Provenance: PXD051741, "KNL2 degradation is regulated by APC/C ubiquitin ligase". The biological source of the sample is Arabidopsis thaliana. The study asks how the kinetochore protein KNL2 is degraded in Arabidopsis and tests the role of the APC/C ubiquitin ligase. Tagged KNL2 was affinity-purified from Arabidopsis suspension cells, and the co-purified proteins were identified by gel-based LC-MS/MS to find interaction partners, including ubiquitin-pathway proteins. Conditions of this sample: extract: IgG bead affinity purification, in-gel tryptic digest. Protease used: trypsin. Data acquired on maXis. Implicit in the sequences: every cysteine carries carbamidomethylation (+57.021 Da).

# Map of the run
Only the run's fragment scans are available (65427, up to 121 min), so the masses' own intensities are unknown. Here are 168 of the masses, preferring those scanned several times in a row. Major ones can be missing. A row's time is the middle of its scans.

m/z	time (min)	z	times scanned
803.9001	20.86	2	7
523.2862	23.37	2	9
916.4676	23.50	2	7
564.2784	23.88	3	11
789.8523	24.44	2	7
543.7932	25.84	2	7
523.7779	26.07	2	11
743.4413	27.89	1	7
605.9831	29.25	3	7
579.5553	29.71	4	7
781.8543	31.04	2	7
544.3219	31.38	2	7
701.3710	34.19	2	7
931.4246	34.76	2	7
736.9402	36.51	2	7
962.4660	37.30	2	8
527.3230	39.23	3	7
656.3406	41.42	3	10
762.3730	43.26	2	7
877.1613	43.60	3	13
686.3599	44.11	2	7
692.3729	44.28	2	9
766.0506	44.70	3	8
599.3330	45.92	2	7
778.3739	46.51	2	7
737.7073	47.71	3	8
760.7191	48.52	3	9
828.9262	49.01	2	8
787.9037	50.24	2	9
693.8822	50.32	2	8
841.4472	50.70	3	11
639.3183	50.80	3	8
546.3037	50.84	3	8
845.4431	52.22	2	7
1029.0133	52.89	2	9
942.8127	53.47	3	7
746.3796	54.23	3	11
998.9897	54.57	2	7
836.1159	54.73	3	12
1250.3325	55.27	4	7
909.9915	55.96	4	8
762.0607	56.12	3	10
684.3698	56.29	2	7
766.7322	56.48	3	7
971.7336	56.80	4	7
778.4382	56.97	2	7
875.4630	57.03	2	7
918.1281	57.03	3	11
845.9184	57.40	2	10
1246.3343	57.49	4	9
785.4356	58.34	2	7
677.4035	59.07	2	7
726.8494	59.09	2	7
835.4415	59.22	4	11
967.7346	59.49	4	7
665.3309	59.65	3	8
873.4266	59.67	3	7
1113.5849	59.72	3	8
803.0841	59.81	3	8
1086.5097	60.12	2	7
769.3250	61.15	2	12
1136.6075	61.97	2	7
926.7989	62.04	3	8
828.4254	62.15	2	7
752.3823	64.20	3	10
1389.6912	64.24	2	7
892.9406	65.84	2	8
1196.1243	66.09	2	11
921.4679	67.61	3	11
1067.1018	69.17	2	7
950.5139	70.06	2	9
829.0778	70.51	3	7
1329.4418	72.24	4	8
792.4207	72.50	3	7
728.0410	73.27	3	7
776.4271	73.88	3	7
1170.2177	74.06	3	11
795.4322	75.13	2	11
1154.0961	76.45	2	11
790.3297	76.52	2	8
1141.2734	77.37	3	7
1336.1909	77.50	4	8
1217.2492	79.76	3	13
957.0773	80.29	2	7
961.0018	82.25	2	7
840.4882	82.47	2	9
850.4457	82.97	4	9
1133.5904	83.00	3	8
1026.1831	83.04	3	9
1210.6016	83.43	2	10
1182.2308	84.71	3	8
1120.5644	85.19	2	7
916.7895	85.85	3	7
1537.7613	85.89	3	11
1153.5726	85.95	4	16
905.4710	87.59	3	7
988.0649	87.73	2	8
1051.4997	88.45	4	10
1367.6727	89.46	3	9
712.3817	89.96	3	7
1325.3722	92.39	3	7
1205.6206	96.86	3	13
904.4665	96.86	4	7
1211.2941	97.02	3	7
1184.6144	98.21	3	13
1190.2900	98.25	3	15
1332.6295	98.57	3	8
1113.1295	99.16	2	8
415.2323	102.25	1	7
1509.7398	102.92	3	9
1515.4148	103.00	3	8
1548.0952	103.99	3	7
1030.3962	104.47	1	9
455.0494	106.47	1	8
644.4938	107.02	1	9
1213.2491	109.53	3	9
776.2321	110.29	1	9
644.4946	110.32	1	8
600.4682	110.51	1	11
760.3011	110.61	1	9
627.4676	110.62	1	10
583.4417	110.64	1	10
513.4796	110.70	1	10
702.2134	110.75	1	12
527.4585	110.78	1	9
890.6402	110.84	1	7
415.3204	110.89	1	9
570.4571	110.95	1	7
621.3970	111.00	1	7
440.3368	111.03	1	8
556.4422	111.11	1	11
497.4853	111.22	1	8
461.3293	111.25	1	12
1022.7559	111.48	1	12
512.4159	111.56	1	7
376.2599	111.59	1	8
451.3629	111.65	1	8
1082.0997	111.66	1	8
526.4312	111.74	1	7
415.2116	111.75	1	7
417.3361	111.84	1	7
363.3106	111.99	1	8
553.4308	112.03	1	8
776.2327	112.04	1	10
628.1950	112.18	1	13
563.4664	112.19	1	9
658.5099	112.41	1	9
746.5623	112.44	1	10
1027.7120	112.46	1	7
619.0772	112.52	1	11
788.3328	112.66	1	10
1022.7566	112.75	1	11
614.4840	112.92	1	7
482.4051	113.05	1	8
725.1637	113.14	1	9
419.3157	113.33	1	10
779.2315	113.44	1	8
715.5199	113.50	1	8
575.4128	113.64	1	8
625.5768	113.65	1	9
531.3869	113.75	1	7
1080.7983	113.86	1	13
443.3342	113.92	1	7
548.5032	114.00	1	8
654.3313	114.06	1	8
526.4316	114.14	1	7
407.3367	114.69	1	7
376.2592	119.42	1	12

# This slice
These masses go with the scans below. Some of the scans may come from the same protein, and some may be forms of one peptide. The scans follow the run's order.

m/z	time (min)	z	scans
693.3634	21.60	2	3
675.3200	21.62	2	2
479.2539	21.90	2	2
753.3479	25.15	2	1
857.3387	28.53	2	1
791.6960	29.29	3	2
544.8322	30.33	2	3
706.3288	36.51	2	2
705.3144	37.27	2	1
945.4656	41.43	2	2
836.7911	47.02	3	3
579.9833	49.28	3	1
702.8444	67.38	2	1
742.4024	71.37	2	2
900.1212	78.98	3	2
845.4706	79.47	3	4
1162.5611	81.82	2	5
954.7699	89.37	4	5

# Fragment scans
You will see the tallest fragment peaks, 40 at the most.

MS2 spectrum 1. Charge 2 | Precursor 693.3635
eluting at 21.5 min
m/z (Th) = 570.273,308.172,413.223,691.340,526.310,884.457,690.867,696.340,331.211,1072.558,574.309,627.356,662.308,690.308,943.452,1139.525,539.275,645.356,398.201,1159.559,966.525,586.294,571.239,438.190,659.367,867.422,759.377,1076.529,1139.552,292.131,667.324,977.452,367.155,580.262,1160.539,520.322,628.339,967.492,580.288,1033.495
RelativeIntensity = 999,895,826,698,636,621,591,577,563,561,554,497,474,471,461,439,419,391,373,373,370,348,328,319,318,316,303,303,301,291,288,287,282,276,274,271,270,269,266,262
Peak labels:
y3 +HTR 413.223
y4 +L 526.310
y5 +T 627.356
y7 +EQ 884.457
y9 +QM[Oxidation] 1159.559
y9++ 580.288
b6 759.377
y7-NH3 867.422
y8-CH4SO 967.492
Top hit: LLQM[Oxidation]EQTLHTR (0.99)
Source protein: Chaperone protein ClpC2, chloroplastic (CLPC2, Q9SXJ7)

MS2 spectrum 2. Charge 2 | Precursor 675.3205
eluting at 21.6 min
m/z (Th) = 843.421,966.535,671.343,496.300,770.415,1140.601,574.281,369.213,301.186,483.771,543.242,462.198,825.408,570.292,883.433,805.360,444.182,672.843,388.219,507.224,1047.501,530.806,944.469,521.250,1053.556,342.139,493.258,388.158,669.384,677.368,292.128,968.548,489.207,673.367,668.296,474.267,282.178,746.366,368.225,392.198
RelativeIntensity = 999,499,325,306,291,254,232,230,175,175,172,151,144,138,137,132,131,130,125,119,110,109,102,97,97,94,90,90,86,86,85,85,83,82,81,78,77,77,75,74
Peak labels:
y3 +PGK 301.186
y4 +S 388.219
y6 +AD 574.281
y8 +AT 746.366
y9 +P 843.421
y10 +T 944.469
b3 +FGS 292.128
b5 +NT 507.224
y9-H2O 825.408
y11-NH3++ 521.250
b4-H2O 388.158
b5-H2O 489.207
internal-PATADS 543.242
Top hit: FGSNTPATADSPGK (0.99)
Source protein: a variant or close relative of Conserved oligomeric Golgi complex subunit 1 (COG1, Q9FFF3)

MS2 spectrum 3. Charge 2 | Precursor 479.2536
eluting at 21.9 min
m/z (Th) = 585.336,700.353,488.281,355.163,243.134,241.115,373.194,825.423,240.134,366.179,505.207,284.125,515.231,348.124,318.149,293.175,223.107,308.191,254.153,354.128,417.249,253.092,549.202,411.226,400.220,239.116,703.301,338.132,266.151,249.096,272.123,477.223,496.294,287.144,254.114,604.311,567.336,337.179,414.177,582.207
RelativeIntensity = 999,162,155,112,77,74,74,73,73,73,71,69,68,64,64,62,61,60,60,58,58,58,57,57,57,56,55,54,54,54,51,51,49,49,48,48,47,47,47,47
Peak labels:
y3 +LER 417.249
y4 +A 488.281
y5 +P 585.336
y5++ 293.175
y6 +D 700.353
y3-NH3 400.220
y5-H2O 567.336
b2-H2O 240.134
b2-NH3 241.115
b3-H2O 355.163
internal-LE 243.134
internal-DPA 284.125
internal-PALE 411.226
Top hit: EKDPALER (0.98)
Source protein: Chaperone protein ClpC2, chloroplastic (CLPC2, Q9SXJ7) (or a close relative)

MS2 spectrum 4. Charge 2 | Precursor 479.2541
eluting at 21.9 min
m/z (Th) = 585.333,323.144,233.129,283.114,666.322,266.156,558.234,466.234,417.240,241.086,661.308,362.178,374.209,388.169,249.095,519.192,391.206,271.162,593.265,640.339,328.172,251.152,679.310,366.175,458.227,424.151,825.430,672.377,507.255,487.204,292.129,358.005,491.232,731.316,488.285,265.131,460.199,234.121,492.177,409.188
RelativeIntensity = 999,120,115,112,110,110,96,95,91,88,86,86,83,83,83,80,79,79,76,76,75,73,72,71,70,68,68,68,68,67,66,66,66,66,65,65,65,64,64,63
Peak labels:
y3 +LER 417.240
y4 +A 488.285
y5 +P 585.333
Top hit: EKDPALER (0.45)
Source protein: Chaperone protein ClpC2, chloroplastic (CLPC2, Q9SXJ7) (or a close relative), if the peptide is right

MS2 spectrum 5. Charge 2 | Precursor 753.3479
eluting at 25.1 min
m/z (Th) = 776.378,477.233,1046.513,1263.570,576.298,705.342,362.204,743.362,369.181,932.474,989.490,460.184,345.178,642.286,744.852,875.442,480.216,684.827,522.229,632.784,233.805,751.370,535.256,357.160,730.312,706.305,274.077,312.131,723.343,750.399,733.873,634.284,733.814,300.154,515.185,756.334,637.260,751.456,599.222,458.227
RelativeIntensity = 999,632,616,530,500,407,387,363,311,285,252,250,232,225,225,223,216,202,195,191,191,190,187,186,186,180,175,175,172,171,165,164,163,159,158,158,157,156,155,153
Peak labels:
y3 +QSK 362.204
y4 +D 477.233
y5 +V 576.298
y6 +E 705.342
y7 +A 776.378
y8 +V 875.442
y9 +G 932.474
y10 +G 989.490
y11 +G 1046.513
y13 +GC 1263.570
b3 +LEG 300.154
b4 +C 460.184
b8 730.312
y3-NH3 345.178
y9-NH3++ 458.227
Top hit: LEGCGGGVAEVDQSK (0.99)
Source protein: Conserved oligomeric Golgi complex subunit 1 (COG1, Q9FFF3)

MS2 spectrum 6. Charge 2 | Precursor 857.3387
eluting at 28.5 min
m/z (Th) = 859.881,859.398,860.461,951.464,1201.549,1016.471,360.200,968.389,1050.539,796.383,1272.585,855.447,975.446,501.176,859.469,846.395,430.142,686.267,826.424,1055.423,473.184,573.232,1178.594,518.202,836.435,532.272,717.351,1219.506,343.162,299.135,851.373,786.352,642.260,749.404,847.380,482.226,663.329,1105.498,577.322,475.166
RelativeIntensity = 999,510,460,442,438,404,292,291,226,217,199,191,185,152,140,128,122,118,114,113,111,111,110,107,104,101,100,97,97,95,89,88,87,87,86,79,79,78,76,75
Peak labels:
y4 360.200
y7 +EEV 717.351
y8 +E 846.395
y9 +E 975.446
y11 +DE 1219.506
Top hit: YSDEDEEEEEVAGGR (0.90)
Source protein: Protein LEO1 homolog (VIP4, Q9FNQ0)

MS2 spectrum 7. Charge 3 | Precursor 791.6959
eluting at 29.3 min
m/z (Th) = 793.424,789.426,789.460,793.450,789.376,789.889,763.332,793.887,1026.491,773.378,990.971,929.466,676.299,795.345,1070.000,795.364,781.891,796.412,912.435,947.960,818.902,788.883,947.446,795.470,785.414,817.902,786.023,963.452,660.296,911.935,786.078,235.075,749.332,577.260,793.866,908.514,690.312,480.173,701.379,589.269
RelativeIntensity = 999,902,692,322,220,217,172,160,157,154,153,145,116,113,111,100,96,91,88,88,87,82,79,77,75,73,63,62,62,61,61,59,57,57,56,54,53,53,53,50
Peak labels:
y6 589.269
y7 +S 676.299
y8 +S 763.332
y10 +SL 963.452
y16++ 818.902
y18++ +GE 911.935
y19++ +A 947.446
y20++ +S 990.971
y21++ +A 1026.491
y22++ +S 1070.000
b2 +M[Oxidation]S 235.075
b5 +SAS 480.173
b11++ 577.260
b15++ 749.332
precursor-NH3+++ 786.023
y18++ 13C 912.435
Top hit: M[Oxidation]SSASAGEYRPSAVSLSSN[Deamidated]GGGQR (0.85)
Source protein: Conserved oligomeric Golgi complex subunit 1 (COG1, Q9FFF3)

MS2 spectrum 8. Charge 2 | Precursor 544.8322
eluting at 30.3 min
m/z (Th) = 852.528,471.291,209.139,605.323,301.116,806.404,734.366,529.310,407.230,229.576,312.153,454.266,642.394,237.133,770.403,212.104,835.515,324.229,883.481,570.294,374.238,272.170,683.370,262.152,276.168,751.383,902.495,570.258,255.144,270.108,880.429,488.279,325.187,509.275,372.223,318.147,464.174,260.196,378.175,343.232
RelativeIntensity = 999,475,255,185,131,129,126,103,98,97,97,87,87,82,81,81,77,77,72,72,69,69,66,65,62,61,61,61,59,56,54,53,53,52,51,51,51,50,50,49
Peak labels:
y2 +PR 272.170
y5 +LGS 529.310
y6 +I 642.394
y8 +PL 852.528
b2 +HV 237.133
y2-NH3 255.144
a2 209.139
internal-PLI 324.229
Top hit: HVPLILGSPR (0.90)
Source protein: Conserved oligomeric Golgi complex subunit 1 (COG1, Q9FFF3)

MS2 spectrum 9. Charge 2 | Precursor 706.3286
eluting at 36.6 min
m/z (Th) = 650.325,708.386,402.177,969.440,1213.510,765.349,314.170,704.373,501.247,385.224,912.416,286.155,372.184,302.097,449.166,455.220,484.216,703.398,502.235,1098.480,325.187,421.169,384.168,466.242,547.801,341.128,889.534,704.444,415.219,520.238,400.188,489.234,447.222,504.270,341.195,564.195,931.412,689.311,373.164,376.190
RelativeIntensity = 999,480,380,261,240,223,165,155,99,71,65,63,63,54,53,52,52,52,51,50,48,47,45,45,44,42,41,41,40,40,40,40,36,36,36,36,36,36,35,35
Peak labels:
y4 466.242
y6 +PS 650.325
y7 +D 765.349
y8 +F 912.416
y9 +G 969.440
y10 +E 1098.480
y11 +D 1213.510
b3 +VVD 314.170
internal-DEG 302.097
internal-DEGF 449.166
Top hit: VVDEGFDPSYGAR (0.99)
Source protein: Chaperone protein ClpC2, chloroplastic (CLPC2, Q9SXJ7)

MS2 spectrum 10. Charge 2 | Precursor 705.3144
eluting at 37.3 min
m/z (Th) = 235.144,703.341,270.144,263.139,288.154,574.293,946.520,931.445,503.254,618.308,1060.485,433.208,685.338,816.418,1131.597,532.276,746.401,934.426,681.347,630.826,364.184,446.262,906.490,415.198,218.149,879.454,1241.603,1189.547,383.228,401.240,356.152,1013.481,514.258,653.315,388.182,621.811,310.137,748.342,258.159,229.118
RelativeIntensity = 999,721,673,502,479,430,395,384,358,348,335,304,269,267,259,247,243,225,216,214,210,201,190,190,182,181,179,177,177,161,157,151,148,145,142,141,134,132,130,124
Peak labels:
y4 503.254
y5 +A 574.293
y6 +E 703.341
y7 +L 816.418
y8 +D 931.445
y9 +E 1060.485
y10 +E 1189.547
Top hit: GYEEDLEAEAQR (0.99)
Source protein: Protein LEO1 homolog (VIP4, Q9FNQ0)

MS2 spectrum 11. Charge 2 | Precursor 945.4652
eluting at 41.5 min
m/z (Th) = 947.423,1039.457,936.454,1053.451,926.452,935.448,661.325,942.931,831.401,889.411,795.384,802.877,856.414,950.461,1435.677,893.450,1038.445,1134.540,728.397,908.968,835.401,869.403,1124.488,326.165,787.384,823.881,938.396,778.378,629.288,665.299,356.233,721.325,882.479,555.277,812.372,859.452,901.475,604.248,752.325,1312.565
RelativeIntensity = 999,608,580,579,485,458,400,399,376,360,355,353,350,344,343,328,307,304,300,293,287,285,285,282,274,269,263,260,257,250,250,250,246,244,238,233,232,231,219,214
Peak labels:
y8 926.452
y10 +HA 1134.540
y13 +DSV 1435.677
b9 893.450
b11-H2O++ 555.277
precursor-H2O++ 936.454
Top hit: AVNVADSVHAYSEITGEK (0.60)
Source protein: Conserved oligomeric Golgi complex subunit 1 (COG1, Q9FFF3), if the peptide is right

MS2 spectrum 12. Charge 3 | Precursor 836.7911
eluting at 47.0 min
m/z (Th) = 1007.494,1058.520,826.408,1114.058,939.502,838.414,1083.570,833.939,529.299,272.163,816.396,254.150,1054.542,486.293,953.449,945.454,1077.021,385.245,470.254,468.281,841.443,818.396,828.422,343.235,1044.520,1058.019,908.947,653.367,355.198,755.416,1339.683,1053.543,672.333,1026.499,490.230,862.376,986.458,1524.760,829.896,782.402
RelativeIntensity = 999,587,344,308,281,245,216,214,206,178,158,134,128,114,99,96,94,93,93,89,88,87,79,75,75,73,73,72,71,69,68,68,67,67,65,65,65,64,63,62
Peak labels:
y3 +PVK 343.235
y7++ 355.198
y12++ 653.367
b20++ 1083.570
Top hit: ERPVGPPLEVEVPFRPPPGDPVK (0.60)
Source protein: Protein LEO1 homolog (VIP4, Q9FNQ0), if the peptide is right

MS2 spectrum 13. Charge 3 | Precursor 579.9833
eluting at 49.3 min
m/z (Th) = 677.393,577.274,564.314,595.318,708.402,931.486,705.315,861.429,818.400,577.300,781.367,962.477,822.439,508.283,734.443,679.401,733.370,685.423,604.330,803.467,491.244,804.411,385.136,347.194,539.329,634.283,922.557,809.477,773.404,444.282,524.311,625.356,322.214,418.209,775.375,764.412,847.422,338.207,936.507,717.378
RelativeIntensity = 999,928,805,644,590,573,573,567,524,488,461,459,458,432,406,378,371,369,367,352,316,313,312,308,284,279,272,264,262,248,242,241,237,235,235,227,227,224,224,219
Peak labels:
y3 +AEK 347.194
y5 +GS 491.244
y6 +L 604.330
y7 +E 733.370
y8 +A 804.411
y9 +G 861.429
y10 +T 962.477
b5 564.314
b6 +I 677.393
Top hit: HLIEAIVTGAELGSAEK (0.99)
Source protein: Conserved oligomeric Golgi complex subunit 1 (COG1, Q9FFF3)

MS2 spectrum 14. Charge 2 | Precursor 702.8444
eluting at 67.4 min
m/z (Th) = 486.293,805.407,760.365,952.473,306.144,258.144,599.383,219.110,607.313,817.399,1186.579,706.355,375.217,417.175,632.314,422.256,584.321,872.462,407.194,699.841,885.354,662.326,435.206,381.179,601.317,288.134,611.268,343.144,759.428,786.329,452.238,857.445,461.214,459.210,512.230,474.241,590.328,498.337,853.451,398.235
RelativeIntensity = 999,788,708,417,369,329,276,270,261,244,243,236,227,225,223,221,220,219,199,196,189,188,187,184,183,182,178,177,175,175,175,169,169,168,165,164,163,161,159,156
Peak labels:
y4 486.293
y5 +D 601.317
y7 +GF 805.407
y8 +F 952.473
y10 +SF 1186.579
b2 +AF 219.110
b3 +S 306.144
y2-H2O 258.144
b3-H2O 288.134
b4-H2O 435.206
internal-GFDP 417.175
Top hit: AFSFFGFDPIEK (0.99)
Source protein: F-box protein At1g47340 (At1g47340, Q0V7S0)

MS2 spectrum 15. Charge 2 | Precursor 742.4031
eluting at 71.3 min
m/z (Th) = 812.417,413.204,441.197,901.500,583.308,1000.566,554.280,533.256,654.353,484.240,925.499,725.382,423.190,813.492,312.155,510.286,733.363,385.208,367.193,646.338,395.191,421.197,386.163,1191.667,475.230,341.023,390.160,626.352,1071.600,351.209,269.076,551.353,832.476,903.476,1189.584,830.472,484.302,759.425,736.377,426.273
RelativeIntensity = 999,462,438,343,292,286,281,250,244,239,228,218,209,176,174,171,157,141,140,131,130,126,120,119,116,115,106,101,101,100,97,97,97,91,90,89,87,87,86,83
Peak labels:
y5 533.256
y6 +L 646.338
y7 +L 759.425
y9 +AA 901.500
y10 +V 1000.566
y11 +A 1071.600
b4 413.204
b5 +A 484.240
b6 +V 583.308
b8 +AA 725.382
b4-H2O 395.191
a4 385.208
Top hit: [Gln->pyro-Glu]-QTSLAVAALLGAEEK (0.99)
Source protein: Conserved oligomeric Golgi complex subunit 1 (COG1, Q9FFF3)

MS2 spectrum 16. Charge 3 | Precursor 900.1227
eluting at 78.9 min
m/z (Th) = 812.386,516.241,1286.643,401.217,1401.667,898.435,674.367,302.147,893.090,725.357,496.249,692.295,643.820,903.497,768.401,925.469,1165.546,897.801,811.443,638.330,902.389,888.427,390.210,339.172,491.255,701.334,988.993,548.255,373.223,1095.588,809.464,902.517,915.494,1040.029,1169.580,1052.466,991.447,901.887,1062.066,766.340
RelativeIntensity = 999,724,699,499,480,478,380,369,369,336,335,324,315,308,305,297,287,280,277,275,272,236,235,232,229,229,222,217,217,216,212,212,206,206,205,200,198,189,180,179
Peak labels:
y3 +NTR 390.210
y4 +T 491.255
y5 +F 638.330
y6 +S 725.357
y7 +S 812.386
y8 +L 925.469
y10 +GL 1095.588
y20++ 1040.029
b11 1052.466
b12 +L 1165.546
internal-PAQAAG 496.249
Top hit: SAAAMSTFGDILPAQAAGLLSSFTNTR (0.90)
Source protein: Conserved oligomeric Golgi complex subunit 1 (COG1, Q9FFF3)

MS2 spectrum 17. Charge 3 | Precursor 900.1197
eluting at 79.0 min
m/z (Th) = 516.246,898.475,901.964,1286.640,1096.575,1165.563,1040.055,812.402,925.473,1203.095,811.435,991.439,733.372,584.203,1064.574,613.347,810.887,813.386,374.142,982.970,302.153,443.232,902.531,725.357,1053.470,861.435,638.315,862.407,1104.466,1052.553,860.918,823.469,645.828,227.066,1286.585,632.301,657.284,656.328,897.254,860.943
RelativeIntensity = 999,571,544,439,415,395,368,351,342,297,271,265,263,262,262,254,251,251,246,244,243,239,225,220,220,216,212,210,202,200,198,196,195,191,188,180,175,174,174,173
Same precursor as scan 16 and at about the same time. Shared peaks include scan 16's b12, y5, y6, y7 and y8.
Peak labels:
y5 638.315
y6 +S 725.357
y7 +S 812.402
y8 +L 925.473
y20++ 1040.055
b12 1165.563
Top hit: SAAAMSTFGDILPAQAAGLLSSFTNTR (0.60)
Source protein: Conserved oligomeric Golgi complex subunit 1 (COG1, Q9FFF3), if the peptide is right

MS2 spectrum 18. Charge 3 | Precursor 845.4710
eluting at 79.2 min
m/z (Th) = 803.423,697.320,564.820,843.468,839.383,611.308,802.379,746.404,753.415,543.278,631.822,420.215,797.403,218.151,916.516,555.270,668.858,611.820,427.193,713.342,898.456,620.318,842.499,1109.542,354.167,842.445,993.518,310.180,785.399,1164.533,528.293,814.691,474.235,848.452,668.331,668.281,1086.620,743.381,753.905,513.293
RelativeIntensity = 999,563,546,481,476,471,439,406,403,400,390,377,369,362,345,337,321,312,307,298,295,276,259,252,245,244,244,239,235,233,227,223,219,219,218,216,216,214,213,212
Peak labels: no assignments
Top hit: no reliable match

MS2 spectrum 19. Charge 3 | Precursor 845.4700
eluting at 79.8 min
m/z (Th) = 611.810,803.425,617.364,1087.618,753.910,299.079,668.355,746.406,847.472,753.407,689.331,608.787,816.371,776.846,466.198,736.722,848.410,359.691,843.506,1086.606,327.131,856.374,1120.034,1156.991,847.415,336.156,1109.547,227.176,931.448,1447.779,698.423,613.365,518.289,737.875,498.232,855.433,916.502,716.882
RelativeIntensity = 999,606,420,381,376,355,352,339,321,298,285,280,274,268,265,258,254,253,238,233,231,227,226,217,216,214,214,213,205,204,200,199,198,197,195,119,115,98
Peak labels: no assignments
Top hit: not identified

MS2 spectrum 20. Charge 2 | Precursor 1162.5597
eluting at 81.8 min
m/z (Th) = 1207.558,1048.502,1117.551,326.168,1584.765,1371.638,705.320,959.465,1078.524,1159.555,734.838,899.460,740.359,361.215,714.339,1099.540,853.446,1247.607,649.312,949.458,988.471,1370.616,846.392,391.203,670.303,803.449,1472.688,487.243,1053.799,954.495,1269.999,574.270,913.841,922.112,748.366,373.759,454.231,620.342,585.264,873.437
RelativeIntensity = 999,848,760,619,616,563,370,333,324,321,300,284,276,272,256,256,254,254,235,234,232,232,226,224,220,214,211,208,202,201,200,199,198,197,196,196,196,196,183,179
Peak labels:
y5 705.320
y8 +PYL 1078.524
y9 +E 1207.558
y10 +Y 1370.616
y12 +LT 1584.765
y16++ 1048.502
b3 +LDP 326.168
b6 +IDW 740.359
b7 +L 853.446
b8 +T 954.495
b9 +Y 1117.551
b9-H2O 1099.540
Top hit: LDPIDWLTYEPYLWENEK (0.90)
Source protein: Conserved oligomeric Golgi complex subunit 1 (COG1, Q9FFF3)

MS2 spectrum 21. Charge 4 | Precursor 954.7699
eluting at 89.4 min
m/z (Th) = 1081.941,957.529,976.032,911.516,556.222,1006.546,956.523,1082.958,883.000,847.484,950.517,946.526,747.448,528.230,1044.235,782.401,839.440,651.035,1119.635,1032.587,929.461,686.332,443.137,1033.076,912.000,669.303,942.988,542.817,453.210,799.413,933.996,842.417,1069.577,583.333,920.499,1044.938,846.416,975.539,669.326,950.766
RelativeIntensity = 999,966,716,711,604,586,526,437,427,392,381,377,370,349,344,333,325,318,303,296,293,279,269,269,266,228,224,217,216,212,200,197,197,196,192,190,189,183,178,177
Peak labels:
y15++ 747.448
y17++ +AE 847.484
y18++ +A 883.000
y19++ +G 911.516
y21++ +GA 975.539
y29+++ 957.529
y30+++ +F 1006.546
y31+++ +L 1044.235
y32+++ +I 1081.941
y33+++ +I 1119.635
b6 686.332
b7 +L 799.413
b16++ 933.996
b4-NH3 443.137
b5-NH3 556.222
b6-NH3 669.303
b7-NH3 782.401
b8-NH3 929.461
precursor-NH3++++ 950.517
precursor-NH3++++ 13C 950.766
Top hit: QSDEIILFIDEVHTLIGAGAAEGAIDAANILKPALAR (0.90)
Source protein: Chaperone protein ClpC2, chloroplastic (CLPC2, Q9SXJ7) (or a close relative)

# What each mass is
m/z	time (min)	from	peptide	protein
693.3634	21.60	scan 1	LLQM[Oxidation]EQTLHTR	CLPC2
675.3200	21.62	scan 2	FGSNTPATADSPGK	a variant or close relative of COG1
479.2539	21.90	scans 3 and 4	EKDPALER	CLPC2 (or a close relative)
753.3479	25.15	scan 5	LEGCGGGVAEVDQSK	COG1
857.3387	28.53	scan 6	YSDEDEEEEEVAGGR	VIP4
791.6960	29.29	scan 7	M[Oxidation]SSASAGEYRPSAVSLSSN[Deamidated]GGGQR	COG1
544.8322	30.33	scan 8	HVPLILGSPR	COG1
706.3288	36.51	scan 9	VVDEGFDPSYGAR	CLPC2
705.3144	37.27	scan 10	GYEEDLEAEAQR	VIP4
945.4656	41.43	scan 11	AVNVADSVHAYSEITGEK (uncertain)	COG1, if the peptide is right
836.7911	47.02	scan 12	ERPVGPPLEVEVPFRPPPGDPVK (uncertain)	VIP4, if the peptide is right
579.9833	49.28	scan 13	HLIEAIVTGAELGSAEK	COG1
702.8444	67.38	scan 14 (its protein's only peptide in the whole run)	AFSFFGFDPIEK	At1g47340 (rests on one peptide)
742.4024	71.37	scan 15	[Gln->pyro-Glu]-QTSLAVAALLGAEEK	COG1
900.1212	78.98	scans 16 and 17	SAAAMSTFGDILPAQAAGLLSSFTNTR	COG1
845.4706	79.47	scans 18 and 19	unassigned	-
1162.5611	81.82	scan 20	LDPIDWLTYEPYLWENEK	COG1
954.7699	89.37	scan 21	QSDEIILFIDEVHTLIGAGAAEGAIDAANILKPALAR	CLPC2 (or a close relative)

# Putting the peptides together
- Scans 1, 3, 9 and 21: 4 peptides of Chaperone protein ClpC2, chloroplastic (CLPC2, Q9SXJ7). These scans cover residues 385-421, 440-447, 620-630 and 875-887 of its 952 residues. 2 of the peptides could also come from a close relative. Scan 4 may belong here too.
- Scans 2, 5, 7, 8, 13, 15, 16 and 20: 8 peptides of Conserved oligomeric Golgi complex subunit 1 (COG1, Q9FFF3) or of its close relatives. Scans 11 and 17 may belong here too.
- Scans 6 and 10: 2 peptides of Protein LEO1 homolog (VIP4, Q9FNQ0). These scans cover residues 476-487 and 569-583 of its 625 residues. Scan 12 may belong here too.